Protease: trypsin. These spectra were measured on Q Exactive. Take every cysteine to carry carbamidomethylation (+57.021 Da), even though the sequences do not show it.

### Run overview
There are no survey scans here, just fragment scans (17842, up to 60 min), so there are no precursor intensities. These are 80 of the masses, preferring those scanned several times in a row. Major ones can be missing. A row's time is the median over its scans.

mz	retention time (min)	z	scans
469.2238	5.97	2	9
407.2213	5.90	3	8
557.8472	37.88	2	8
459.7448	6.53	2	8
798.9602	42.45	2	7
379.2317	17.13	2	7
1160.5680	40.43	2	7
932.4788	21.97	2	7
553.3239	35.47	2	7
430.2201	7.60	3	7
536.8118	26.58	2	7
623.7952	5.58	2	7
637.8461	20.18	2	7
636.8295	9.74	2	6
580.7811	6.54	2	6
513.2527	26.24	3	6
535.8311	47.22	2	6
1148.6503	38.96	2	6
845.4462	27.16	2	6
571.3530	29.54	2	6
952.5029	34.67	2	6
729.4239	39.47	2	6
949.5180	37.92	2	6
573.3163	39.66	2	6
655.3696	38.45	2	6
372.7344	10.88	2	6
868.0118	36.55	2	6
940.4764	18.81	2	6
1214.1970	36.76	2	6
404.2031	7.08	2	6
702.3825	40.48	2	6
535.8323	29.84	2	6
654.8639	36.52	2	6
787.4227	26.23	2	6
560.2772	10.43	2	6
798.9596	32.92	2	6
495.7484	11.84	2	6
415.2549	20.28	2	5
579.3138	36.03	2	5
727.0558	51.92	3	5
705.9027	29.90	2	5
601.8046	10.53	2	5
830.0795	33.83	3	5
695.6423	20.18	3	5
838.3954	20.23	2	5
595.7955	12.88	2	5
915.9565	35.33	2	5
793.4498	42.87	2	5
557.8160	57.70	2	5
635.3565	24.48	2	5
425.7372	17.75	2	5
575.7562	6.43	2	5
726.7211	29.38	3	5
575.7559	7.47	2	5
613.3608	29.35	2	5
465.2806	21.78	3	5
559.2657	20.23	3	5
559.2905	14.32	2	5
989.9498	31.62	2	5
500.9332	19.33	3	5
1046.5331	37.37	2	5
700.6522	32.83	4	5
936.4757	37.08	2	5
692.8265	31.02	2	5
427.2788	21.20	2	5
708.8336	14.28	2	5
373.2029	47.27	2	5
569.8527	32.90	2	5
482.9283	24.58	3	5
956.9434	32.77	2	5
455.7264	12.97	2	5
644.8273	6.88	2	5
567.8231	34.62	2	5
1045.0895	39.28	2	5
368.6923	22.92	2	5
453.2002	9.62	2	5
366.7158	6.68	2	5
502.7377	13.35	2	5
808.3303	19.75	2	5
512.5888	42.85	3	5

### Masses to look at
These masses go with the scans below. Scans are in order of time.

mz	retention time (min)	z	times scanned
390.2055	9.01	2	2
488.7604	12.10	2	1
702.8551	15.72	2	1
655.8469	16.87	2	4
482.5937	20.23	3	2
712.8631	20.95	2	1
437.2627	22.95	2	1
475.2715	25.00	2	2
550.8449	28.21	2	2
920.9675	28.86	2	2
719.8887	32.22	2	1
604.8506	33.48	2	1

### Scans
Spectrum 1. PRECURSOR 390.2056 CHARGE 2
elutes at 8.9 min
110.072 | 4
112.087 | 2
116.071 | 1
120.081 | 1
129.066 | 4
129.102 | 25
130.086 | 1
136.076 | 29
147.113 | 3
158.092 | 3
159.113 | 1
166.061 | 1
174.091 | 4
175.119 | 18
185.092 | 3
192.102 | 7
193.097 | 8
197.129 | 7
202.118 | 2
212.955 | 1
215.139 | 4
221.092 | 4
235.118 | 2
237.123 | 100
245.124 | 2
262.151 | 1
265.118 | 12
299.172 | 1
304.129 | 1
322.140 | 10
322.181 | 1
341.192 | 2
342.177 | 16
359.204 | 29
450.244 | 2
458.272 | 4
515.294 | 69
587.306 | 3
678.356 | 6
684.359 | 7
Peptide: TYGVPSR
Certainty: very strong, 99%
Assigned peaks: y1 (175.119); y2 (262.151); y3 (359.204); y4 (458.272); y5 (515.294); y6 (678.356); b2 (265.118); b3 (322.140); y1-NH3 (158.092); y2-NH3 (245.124); y3-H2O (341.192); y3-NH3 (342.177); b3-H2O (304.129); a2 (237.123); int(PS) (185.092); int(YG-CO) (193.097); int(VP) (197.129); int(YG) (221.092); imm R-NH3 (112.087); imm Y (136.076)

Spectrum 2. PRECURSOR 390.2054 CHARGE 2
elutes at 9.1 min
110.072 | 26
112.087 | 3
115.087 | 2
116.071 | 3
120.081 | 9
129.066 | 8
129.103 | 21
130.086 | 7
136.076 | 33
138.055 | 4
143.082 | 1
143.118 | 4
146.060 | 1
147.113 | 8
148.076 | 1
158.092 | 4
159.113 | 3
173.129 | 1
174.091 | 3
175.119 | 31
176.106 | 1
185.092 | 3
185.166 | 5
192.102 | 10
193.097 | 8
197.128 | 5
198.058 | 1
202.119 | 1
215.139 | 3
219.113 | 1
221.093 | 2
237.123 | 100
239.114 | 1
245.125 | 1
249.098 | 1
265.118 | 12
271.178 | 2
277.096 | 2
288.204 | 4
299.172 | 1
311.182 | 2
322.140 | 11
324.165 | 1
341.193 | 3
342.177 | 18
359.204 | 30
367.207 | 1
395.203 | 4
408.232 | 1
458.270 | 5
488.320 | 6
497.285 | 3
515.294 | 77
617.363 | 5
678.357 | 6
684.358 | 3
The same precursor as scan 1 and at about the same time. Shared peaks include scan 1's b2, b3, y1, y3, y4, y5 and y6.
Peptide: TYGVPSR
Certainty: very strong, 99%
Assigned peaks: y1 (175.119); y3 (359.204); y4 (458.270); y5 (515.294); y6 (678.357); b2 (265.118); b3 (322.140); y1-NH3 (158.092); y2-NH3 (245.125); y3-H2O (341.193); y3-NH3 (342.177); y5-H2O (497.285); a2 (237.123); int(PS) (185.092); int(YG-CO) (193.097); int(VP) (197.128); int(YG) (221.093); imm R-NH3 (112.087); imm Y (136.076)

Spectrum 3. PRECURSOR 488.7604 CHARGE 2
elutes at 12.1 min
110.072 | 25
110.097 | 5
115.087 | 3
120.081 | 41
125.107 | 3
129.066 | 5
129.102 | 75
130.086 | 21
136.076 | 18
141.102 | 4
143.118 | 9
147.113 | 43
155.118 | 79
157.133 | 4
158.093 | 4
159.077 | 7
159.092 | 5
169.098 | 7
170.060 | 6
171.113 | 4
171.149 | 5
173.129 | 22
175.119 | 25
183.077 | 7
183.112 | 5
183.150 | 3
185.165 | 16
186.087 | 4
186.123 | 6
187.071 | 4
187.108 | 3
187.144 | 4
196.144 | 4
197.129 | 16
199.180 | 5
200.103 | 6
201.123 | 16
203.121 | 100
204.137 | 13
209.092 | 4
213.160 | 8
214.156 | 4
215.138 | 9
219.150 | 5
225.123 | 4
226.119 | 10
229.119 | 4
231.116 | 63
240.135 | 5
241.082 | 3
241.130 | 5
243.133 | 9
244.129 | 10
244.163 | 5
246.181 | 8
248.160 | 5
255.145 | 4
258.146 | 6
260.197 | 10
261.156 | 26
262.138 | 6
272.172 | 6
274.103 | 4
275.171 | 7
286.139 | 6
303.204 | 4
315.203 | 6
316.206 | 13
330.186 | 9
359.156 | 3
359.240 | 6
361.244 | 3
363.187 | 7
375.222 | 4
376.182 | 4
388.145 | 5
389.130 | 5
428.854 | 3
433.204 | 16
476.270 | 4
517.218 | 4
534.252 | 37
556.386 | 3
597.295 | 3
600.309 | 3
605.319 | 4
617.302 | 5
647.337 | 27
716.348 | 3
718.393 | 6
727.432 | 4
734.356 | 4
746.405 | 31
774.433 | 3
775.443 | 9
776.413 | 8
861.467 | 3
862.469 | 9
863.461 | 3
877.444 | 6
Peptide: VMVITGDNK
Certainty: very strong, 99%
Assigned peaks: y1 (147.113); y2 (261.156); y3 (376.182); y4 (433.204); y5 (534.252); y6 (647.337); y7 (746.405); y8 (877.444); b2 (231.116); b3 (330.186); y1-H2O (129.102); y1-NH3 (130.086); y2-NH3 (244.129); y3-NH3 (359.156); a2 (203.121); int(TGD) (274.103); int(TGDN) (388.145)

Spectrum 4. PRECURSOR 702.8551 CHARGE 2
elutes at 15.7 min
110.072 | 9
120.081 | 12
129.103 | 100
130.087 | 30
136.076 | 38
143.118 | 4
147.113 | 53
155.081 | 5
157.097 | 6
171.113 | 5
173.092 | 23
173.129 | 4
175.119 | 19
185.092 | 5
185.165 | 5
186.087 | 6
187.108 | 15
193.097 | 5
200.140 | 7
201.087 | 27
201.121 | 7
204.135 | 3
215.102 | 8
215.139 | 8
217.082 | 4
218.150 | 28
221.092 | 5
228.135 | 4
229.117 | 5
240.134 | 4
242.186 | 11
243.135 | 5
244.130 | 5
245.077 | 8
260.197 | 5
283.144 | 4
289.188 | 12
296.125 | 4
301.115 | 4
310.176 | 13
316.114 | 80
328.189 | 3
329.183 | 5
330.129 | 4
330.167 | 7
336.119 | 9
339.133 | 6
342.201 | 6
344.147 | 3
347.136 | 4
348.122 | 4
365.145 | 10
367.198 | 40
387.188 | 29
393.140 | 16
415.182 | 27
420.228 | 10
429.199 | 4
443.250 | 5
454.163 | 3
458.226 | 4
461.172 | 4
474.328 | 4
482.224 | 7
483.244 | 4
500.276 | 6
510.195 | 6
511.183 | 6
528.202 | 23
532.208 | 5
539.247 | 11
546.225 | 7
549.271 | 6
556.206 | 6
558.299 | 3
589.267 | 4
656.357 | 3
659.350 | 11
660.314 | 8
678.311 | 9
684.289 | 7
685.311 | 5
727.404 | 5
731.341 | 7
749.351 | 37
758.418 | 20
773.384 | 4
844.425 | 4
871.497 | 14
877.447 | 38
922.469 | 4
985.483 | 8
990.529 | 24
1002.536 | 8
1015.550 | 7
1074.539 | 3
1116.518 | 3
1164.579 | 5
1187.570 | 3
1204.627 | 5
Peptide: ANDTMIVTNTPAR isolated at M+1
Certainty: moderate, 75%
Assigned peaks: y1 (175.119); y5 (558.299); y6 (659.350); y7 (758.418); y8 (871.497); y9 (1002.536); b2 (186.087); b3 (301.115)

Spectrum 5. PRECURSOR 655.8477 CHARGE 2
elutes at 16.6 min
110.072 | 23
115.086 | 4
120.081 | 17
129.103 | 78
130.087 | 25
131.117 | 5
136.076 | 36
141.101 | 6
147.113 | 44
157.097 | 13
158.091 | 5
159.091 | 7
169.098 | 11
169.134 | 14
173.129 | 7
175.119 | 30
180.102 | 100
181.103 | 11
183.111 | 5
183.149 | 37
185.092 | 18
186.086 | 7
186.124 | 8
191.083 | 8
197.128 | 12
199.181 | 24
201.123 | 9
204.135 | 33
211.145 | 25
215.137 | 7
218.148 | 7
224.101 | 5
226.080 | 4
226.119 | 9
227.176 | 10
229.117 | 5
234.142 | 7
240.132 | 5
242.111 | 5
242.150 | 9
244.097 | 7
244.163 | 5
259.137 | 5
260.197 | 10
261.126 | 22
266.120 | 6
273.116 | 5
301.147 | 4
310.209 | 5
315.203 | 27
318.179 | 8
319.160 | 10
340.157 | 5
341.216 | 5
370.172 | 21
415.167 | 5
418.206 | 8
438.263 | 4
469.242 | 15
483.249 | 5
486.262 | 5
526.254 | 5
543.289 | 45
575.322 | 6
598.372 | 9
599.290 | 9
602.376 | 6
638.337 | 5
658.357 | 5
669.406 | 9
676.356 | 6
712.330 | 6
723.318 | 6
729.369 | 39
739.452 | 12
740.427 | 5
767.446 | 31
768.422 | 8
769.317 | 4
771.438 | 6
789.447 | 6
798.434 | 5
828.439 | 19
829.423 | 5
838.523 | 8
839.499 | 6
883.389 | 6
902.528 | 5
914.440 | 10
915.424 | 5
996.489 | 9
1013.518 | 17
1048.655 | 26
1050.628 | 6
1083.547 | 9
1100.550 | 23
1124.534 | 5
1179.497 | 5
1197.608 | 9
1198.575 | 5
Peptide: IPSGQVWGGNPAK
Certainty: very strong, 99%
Assigned peaks: y1 (147.113); y2 (218.148); y3 (315.203); y6 (543.289); y7 (729.369); y8 (828.439); y10 (1013.518); y11 (1100.550); y12 (1197.608); b2 (211.145); b10 (996.489); y1-H2O (129.103); y1-NH3 (130.087); y2-NH3 (201.123); y5-NH3 (469.242); a2 (183.149); int(PSGQ) (370.172); imm W (159.091)

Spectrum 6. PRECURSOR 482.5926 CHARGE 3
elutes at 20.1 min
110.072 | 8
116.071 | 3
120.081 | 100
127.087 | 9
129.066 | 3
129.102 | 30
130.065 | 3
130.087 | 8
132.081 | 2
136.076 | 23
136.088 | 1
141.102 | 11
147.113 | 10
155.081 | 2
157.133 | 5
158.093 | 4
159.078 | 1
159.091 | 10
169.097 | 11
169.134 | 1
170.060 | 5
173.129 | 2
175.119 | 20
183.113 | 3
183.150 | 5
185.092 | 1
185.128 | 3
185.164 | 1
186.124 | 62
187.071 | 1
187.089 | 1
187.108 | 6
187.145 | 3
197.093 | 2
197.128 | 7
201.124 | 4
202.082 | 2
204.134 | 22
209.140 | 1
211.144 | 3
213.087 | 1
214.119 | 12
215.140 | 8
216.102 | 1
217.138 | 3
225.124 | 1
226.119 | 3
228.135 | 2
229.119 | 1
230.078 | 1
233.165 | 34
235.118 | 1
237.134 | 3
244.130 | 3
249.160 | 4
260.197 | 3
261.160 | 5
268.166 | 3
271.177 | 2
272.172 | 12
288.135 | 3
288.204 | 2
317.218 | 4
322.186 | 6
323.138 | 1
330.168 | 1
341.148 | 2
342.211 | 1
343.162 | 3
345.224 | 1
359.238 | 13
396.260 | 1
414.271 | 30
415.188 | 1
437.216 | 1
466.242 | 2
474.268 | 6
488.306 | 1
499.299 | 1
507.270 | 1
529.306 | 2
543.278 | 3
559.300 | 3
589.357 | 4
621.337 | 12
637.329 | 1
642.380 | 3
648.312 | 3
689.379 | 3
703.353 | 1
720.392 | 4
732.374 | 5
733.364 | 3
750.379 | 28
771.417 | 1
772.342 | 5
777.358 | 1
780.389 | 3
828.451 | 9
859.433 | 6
Peptide: FINDKGELDPLGK
Certainty: very strong, 99%
Assigned peaks: y1 (147.113); y2 (204.134); y3 (317.218); y4 (414.271); y6 (642.380); y7 (771.417); y8 (828.451); b2 (261.160); y1-H2O (129.102); y1-NH3 (130.087); y2-H2O (186.124); y2-NH3 (187.108); y4-H2O (396.260); a2 (233.165); int(PLG) (268.166); imm F (120.081)
Probable second peptide in the scan: NVEFDALR (2+, m/z 482.25): y1 (175.119); b2 (214.119); y2 (288.204); b3 (343.162); y3 (359.238); y4 (474.268); y5 (621.337); y6 (750.379)

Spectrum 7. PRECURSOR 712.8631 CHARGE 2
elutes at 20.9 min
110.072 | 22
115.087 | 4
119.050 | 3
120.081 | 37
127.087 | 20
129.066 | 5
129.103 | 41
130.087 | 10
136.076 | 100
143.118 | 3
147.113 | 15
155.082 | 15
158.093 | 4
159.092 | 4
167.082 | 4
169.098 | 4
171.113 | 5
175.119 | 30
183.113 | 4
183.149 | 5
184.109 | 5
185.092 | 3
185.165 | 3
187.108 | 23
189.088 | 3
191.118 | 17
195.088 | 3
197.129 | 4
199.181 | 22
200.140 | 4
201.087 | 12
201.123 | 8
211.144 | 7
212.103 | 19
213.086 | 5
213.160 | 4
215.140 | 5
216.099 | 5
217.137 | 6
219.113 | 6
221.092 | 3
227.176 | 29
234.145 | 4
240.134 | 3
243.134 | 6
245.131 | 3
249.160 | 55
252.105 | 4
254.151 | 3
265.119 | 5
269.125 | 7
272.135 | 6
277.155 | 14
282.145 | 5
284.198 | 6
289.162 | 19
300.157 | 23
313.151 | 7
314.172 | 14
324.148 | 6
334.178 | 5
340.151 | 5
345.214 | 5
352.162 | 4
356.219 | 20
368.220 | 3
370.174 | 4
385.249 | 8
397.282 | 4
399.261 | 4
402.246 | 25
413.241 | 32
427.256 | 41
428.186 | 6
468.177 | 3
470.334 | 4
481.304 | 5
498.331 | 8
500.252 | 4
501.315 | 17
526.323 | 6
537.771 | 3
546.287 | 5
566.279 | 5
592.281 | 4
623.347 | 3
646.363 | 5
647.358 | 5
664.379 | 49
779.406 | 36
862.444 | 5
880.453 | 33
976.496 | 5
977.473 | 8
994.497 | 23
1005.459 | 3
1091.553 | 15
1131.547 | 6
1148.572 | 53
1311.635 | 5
Peptide: no peptide assigned

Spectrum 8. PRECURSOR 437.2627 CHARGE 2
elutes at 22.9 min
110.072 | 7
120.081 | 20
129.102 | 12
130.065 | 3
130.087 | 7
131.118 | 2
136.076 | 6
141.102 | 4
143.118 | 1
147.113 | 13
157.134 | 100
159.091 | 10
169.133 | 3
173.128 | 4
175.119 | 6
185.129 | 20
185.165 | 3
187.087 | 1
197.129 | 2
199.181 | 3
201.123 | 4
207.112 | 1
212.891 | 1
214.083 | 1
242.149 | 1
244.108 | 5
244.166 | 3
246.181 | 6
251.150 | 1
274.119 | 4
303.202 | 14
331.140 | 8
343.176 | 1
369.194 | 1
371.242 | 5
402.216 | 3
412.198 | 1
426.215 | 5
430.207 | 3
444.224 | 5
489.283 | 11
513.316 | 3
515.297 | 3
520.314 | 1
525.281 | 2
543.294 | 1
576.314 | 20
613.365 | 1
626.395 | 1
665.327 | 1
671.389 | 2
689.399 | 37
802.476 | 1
Peptide: AILSWGVK
Certainty: very strong, 99%
Assigned peaks: y1 (147.113); y2 (246.181); y3 (303.202); y4 (489.283); y5 (576.314); y6 (689.399); y7 (802.476); b2 (185.129); y1-H2O (129.102); y1-NH3 (130.087); y6-H2O (671.389); a2 (157.134); int(LS-CO) (173.128); int(LS) (201.123); int(WG) (244.108); int(SW) (274.119); int(SWG) (331.140); int(WGV) (343.176); int(SWGV) (430.207); int(LSWG) (444.224); imm W (159.091)

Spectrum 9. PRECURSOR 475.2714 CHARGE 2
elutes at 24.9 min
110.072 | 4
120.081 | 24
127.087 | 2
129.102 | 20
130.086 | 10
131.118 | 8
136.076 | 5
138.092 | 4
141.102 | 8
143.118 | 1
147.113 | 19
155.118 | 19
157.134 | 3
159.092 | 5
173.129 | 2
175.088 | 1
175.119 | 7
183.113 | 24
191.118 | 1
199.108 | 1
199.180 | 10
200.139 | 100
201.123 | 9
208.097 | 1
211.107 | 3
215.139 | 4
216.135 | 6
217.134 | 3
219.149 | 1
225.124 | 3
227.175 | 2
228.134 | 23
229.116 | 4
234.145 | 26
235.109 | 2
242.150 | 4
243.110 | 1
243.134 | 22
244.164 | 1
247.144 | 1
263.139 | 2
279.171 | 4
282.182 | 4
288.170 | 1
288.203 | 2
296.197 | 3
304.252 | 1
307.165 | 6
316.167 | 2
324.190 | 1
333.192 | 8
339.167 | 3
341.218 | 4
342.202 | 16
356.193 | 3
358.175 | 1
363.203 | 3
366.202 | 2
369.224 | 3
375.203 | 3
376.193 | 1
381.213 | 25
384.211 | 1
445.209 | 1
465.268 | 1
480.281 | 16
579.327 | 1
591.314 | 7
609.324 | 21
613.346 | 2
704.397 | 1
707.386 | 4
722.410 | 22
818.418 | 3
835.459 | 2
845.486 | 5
Peptide: NLIEVFSK
Certainty: very strong, 99%
Assigned peaks: y1 (147.113); y2 (234.145); y3 (381.213); y4 (480.281); y5 (609.324); y6 (722.410); b2 (228.134); b3 (341.218); y1-H2O (129.102); y1-NH3 (130.086); y2-H2O (216.135); y3-H2O (363.203); y5-H2O (591.314); y6-H2O (704.397); b2-NH3 (211.107); b3-NH3 (324.190); a2 (200.139); int(LI-CO) (199.180); int(EV-CO) (201.123); int(IE-CO) (215.139); int(VF-CO) (219.149); int(IE-H2O) (225.124); int(LI) (227.175); int(EV) (229.116); int(FS) (235.109); int(IE) (243.134); int(VF) (247.144); int(IEV) (342.202); imm F (120.081)

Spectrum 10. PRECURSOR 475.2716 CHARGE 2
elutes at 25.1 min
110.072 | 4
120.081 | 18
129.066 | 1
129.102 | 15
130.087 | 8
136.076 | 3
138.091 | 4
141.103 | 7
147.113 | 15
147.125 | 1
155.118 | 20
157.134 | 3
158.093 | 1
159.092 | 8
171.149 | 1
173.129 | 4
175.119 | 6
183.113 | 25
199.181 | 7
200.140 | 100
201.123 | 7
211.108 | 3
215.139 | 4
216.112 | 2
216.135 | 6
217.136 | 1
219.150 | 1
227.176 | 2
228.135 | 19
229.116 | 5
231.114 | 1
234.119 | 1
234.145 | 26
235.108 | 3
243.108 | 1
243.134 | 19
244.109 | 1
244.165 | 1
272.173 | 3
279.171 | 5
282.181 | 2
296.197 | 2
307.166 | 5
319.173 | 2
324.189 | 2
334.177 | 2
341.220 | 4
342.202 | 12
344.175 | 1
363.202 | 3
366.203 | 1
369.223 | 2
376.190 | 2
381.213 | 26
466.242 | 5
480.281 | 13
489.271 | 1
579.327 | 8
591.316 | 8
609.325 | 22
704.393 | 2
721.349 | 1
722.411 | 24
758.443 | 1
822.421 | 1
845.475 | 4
The same precursor as scan 9 and at about the same time. The peaks in common include scan 9's b2, b3, y1, y2, y3, y4, y5 and y6.
Peptide: NLIEVFSK
Certainty: very strong, 99%
Assigned peaks: y1 (147.113); y2 (234.145); y3 (381.213); y4 (480.281); y5 (609.325); y6 (722.411); b2 (228.135); b3 (341.220); y1-H2O (129.102); y1-NH3 (130.087); y2-H2O (216.135); y3-H2O (363.202); y5-H2O (591.316); y6-H2O (704.393); b2-NH3 (211.108); b3-NH3 (324.189); a2 (200.140); int(LI-CO) (199.181); int(EV-CO) (201.123); int(IE-CO) (215.139); int(LI) (227.176); int(EV) (229.116); int(FS) (235.108); int(IE) (243.134); int(VFS) (334.177); int(IEV) (342.202); int(EVF) (376.190); int(IEVF) (489.271); imm F (120.081); y2-H2O isotope (217.136)

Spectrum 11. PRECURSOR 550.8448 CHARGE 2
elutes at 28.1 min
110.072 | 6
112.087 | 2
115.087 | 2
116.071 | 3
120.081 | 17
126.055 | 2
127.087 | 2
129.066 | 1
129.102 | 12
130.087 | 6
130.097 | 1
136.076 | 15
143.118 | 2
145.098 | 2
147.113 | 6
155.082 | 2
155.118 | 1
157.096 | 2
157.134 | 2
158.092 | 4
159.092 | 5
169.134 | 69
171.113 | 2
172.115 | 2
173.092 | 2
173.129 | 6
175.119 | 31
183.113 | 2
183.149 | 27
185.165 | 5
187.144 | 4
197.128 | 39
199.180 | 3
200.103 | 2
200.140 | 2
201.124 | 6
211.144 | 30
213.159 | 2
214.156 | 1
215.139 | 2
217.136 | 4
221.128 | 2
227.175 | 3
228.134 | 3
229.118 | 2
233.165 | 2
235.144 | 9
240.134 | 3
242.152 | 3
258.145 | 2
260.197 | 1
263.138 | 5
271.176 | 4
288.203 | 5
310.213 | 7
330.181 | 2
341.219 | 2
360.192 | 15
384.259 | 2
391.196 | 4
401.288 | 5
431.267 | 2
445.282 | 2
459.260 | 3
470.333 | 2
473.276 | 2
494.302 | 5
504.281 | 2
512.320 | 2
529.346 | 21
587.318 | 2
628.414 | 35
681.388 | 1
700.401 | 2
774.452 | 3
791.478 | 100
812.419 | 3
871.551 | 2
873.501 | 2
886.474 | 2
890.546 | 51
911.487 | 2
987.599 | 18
Peptide: LPVYVQILR
Certainty: very strong, 99%
Assigned peaks: y1 (175.119); y2 (288.203); y3 (401.288); y4 (529.346); y5 (628.414); y6 (791.478); y7 (890.546); y8 (987.599); y8^2+ (494.302); b2 (211.144); b3 (310.213); b4 (473.276); b6 (700.401); y1-NH3 (158.092); y2-NH3 (271.176); y3-NH3 (384.259); y4-NH3 (512.320); y6-NH3 (774.452); a2 (183.149); a4 (445.282); int(PV-CO) (169.134); int(PV) (197.128); int(IL-CO) (199.180); int(VQ-CO) (200.140); int(QI-CO) (214.156); int(IL) (227.175); int(VQ) (228.134); int(VY-CO) (235.144); int(QI) (242.152); int(VY) (263.138); int(VQI) (341.219); int(PVY) (360.192); int(YVQ) (391.196); int(PVYV) (459.260); int(YVQI) (504.281); int(PVYVQ) (587.318); imm R-NH3 (112.087); imm Y (136.076)

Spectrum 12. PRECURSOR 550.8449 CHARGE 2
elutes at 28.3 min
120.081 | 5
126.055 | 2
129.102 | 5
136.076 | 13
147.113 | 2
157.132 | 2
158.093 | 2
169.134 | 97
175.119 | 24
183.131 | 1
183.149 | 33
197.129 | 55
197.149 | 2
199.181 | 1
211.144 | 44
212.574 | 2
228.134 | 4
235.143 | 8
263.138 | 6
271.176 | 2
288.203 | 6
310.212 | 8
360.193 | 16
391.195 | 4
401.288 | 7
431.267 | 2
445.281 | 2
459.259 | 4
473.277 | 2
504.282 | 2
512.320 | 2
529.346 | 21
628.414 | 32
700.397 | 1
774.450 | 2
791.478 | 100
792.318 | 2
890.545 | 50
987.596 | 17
The same precursor as scan 11 and at about the same time. The peaks in common include that scan's y1, y2, y3, y4, y5, y6, y7 and y8.
Peptide: LPVYVQILR
Certainty: very strong, 99%
Assigned peaks: y1 (175.119); y2 (288.203); y3 (401.288); y4 (529.346); y5 (628.414); y6 (791.478); y7 (890.545); y8 (987.596); b2 (211.144); b3 (310.212); b4 (473.277); b6 (700.397); y1-NH3 (158.093); y2-NH3 (271.176); y4-NH3 (512.320); y6-NH3 (774.450); a2 (183.149); a4 (445.281); int(PV-CO) (169.134); int(PV) (197.129); int(VQ) (228.134); int(VY-CO) (235.143); int(VY) (263.138); int(PVY) (360.193); int(YVQ) (391.195); int(PVYV) (459.259); int(YVQI) (504.282); imm Y (136.076)

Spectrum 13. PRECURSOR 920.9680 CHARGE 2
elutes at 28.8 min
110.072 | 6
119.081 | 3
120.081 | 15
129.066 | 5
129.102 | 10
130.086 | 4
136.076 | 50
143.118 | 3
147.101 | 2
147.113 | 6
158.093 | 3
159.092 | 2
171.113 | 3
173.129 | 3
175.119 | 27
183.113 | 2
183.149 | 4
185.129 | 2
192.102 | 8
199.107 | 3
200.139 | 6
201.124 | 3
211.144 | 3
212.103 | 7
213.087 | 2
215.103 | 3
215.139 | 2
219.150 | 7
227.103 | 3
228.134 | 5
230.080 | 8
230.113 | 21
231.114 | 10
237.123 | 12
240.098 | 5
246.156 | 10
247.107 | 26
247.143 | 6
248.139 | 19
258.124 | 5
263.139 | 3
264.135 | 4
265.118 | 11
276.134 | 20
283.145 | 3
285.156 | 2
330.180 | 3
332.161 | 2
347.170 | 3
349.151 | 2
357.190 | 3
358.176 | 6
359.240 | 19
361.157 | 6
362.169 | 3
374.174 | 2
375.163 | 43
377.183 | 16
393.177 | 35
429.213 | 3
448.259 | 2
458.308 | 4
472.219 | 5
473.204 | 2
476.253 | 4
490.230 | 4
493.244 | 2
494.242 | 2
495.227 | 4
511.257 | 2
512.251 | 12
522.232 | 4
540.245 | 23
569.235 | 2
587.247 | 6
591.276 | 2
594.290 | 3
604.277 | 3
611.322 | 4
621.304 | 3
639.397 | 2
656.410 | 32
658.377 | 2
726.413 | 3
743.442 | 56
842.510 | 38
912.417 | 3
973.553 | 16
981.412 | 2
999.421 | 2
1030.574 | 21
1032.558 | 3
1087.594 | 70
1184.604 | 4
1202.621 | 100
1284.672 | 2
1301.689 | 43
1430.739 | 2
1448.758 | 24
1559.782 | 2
Peptide: YTQFVDGGMVSPTVLAR
Certainty: very strong, 99%
Assigned peaks: y1 (175.119); y2 (246.156); y3 (359.240); y4 (458.308); y6 (656.410); y7 (743.442); y8 (842.510); y9 (973.553); y10 (1030.574); y11 (1087.594); y12 (1202.621); y13 (1301.689); y14 (1448.758); b2 (265.118); b3 (393.177); b4 (540.245); b9 (999.421); y1-NH3 (158.093); y7-NH3 (726.413); y12-H2O (1184.604); y13-NH3 (1284.672); y14-H2O (1430.739); y15-NH3 (1559.782); b2-H2O (247.107); b3-H2O (375.163); b4-H2O (522.232); b5-H2O (621.304); b9-H2O (981.412); a2 (237.123); a4 (512.251); int(PT-CO) (171.113); int(TV-CO) (173.129); int(TV-H2O) (183.113); int(LA) (185.129); int(PT) (199.107); int(TV) (201.124); int(TQ-H2O) (212.103); int(VD) (215.103); int(FV-CO) (219.150); int(TQ) (230.113); int(FV) (247.143); int(QF-CO) (248.139); int(QF) (276.134); int(FVD) (362.169); int(TQF) (377.183); int(TQFV) (476.253); int(QFVD) (490.230); imm F (120.081); imm Y (136.076)

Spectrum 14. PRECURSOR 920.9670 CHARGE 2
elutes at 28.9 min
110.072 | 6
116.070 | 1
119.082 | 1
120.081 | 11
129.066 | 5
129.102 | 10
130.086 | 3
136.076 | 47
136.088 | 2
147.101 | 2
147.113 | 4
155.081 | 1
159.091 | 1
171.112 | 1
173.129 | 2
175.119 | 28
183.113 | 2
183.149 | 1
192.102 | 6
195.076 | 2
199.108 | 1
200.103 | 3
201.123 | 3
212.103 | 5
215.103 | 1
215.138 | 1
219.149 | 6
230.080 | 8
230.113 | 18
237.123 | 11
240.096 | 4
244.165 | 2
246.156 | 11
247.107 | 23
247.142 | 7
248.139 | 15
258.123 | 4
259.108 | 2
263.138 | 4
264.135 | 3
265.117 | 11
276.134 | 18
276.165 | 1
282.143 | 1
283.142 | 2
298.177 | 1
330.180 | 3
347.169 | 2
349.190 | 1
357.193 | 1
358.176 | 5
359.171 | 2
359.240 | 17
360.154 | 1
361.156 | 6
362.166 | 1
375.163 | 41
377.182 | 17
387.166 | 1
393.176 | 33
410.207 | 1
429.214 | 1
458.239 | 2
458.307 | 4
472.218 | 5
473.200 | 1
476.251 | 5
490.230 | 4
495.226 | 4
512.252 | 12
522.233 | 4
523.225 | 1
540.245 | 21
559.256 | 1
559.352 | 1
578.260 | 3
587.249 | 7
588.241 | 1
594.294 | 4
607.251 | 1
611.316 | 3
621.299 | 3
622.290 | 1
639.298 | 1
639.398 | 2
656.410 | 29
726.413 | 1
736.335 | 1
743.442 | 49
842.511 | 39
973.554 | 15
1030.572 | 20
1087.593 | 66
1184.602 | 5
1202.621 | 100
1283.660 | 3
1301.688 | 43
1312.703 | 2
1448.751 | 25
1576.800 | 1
The same precursor as scan 13 and at about the same time. Recurring here: scan 13's y7, y8, y9, y10, y11, y12, y13 and y14.
Peptide: YTQFVDGGMVSPTVLAR
Certainty: very strong, 99%
Assigned peaks: y1 (175.119); y2 (246.156); y3 (359.240); y4 (458.307); y5 (559.352); y6 (656.410); y7 (743.442); y8 (842.511); y9 (973.554); y10 (1030.572); y11 (1087.593); y12 (1202.621); y13 (1301.688); y14 (1448.751); b2 (265.117); b3 (393.176); b4 (540.245); y7-NH3 (726.413); y12-H2O (1184.602); b2-H2O (247.107); b3-H2O (375.163); b4-H2O (522.233); b5-H2O (621.299); b5-NH3 (622.290); b6-H2O (736.335); a2 (237.123); a4 (512.252); int(PT-CO) (171.112); int(TV-CO) (173.129); int(TV-H2O) (183.113); int(PT) (199.108); int(TV) (201.123); int(TQ-H2O) (212.103); int(VD) (215.103); int(FV-CO) (219.149); int(TQ) (230.113); int(FV) (247.142); int(QF-CO) (248.139); int(QF) (276.134); int(PTV) (298.177); int(TQF-H2O) (359.171); int(TQF) (377.182); int(TQFV) (476.251); int(QFVD) (490.230); imm F (120.081); imm Y (136.076)

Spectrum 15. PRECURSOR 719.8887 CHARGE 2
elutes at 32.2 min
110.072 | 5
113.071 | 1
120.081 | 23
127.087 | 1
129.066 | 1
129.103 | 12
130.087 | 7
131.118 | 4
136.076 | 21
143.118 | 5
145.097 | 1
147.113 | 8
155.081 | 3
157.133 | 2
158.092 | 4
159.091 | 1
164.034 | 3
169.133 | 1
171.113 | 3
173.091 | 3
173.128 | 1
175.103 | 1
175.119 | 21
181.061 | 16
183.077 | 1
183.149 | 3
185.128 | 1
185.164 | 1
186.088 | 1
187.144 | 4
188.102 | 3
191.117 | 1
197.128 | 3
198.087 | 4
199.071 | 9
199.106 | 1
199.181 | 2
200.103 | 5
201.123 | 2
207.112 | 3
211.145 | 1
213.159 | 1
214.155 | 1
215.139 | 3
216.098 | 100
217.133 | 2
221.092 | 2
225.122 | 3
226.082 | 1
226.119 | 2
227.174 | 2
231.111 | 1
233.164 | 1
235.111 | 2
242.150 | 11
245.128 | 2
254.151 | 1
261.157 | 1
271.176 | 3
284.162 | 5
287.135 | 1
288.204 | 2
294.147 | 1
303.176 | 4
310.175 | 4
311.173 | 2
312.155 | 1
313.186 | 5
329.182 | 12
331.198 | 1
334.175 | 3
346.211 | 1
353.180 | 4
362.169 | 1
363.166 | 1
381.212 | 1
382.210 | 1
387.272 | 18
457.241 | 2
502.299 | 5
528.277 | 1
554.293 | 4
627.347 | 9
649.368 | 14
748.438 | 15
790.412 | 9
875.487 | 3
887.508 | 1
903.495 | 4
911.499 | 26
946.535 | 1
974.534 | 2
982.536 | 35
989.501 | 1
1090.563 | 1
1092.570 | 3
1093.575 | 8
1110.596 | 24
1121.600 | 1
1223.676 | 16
Peptide: SQIQAYVFDVIR
Certainty: very strong, 99%
Assigned peaks: y1 (175.119); y2 (288.204); y3 (387.272); y4 (502.299); y5 (649.368); y6 (748.438); y7 (911.499); y8 (982.536); y9 (1110.596); y10 (1223.676); b2 (216.098); b3 (329.182); b4 (457.241); b5 (528.277); b7 (790.412); y1-NH3 (158.092); y2-NH3 (271.176); y9-NH3 (1093.575); b2-H2O (198.087); b2-NH3 (199.071); b3-H2O (311.173); b3-NH3 (312.155); a2 (188.102); int(VI-CO) (185.164); int(QA) (200.103); int(VI) (213.159); int(QI-CO) (214.155); int(QI) (242.150); int(IQA) (313.186); int(AYV) (334.175); int(VFD) (362.169); int(QAY) (363.166); imm F (120.081); imm Y (136.076)

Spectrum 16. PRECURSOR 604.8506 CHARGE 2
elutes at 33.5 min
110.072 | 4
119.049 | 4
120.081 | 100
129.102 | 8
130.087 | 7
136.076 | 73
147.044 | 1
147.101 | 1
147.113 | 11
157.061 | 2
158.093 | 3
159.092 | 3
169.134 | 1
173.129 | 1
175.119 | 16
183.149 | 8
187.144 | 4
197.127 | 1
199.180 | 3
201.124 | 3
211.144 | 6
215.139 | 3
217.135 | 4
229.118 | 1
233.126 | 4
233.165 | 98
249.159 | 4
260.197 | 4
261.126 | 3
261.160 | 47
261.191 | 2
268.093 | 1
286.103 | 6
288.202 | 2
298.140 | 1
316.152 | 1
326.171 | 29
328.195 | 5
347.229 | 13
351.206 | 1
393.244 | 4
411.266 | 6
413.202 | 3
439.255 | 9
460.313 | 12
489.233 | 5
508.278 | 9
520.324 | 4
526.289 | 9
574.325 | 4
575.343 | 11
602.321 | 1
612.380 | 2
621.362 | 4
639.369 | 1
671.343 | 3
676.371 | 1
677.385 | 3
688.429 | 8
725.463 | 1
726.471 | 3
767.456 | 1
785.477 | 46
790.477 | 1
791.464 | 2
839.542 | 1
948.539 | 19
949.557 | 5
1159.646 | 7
Peptide: FLYPLDISIK
Certainty: very strong, 99%
Assigned peaks: y1 (147.113); y2 (260.197); y3 (347.229); y4 (460.313); y5 (575.343); y6 (688.429); y7 (785.477); y7^2+ (393.244); y8 (948.539); b2 (261.160); y1-H2O (129.102); y1-NH3 (130.087); a2 (233.165); int(IS-CO) (173.129); int(PL-CO) (183.149); int(IS) (201.124); int(PL) (211.144); int(LD) (229.118); int(YP) (261.126); int(DIS-H2O) (298.140); int(DIS) (316.152); int(PLD) (326.171); int(PLDI) (439.255); int(YPLD) (489.233); int(PLDIS) (526.289); int(PLDISI) (639.369); imm F (120.081); imm Y (136.076)

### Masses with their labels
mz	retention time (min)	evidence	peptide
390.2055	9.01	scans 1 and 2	TYGVPSR
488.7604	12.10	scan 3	VMVITGDNK
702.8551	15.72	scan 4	ANDTMIVTNTPAR isolated at M+1 (uncertain)
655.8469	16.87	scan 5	IPSGQVWGGNPAK
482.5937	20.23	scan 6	FINDKGELDPLGK
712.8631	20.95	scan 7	unknown
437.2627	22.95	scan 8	AILSWGVK
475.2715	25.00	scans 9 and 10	NLIEVFSK
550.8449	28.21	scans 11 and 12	LPVYVQILR
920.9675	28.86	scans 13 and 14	YTQFVDGGMVSPTVLAR
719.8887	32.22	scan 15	SQIQAYVFDVIR
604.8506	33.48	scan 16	FLYPLDISIK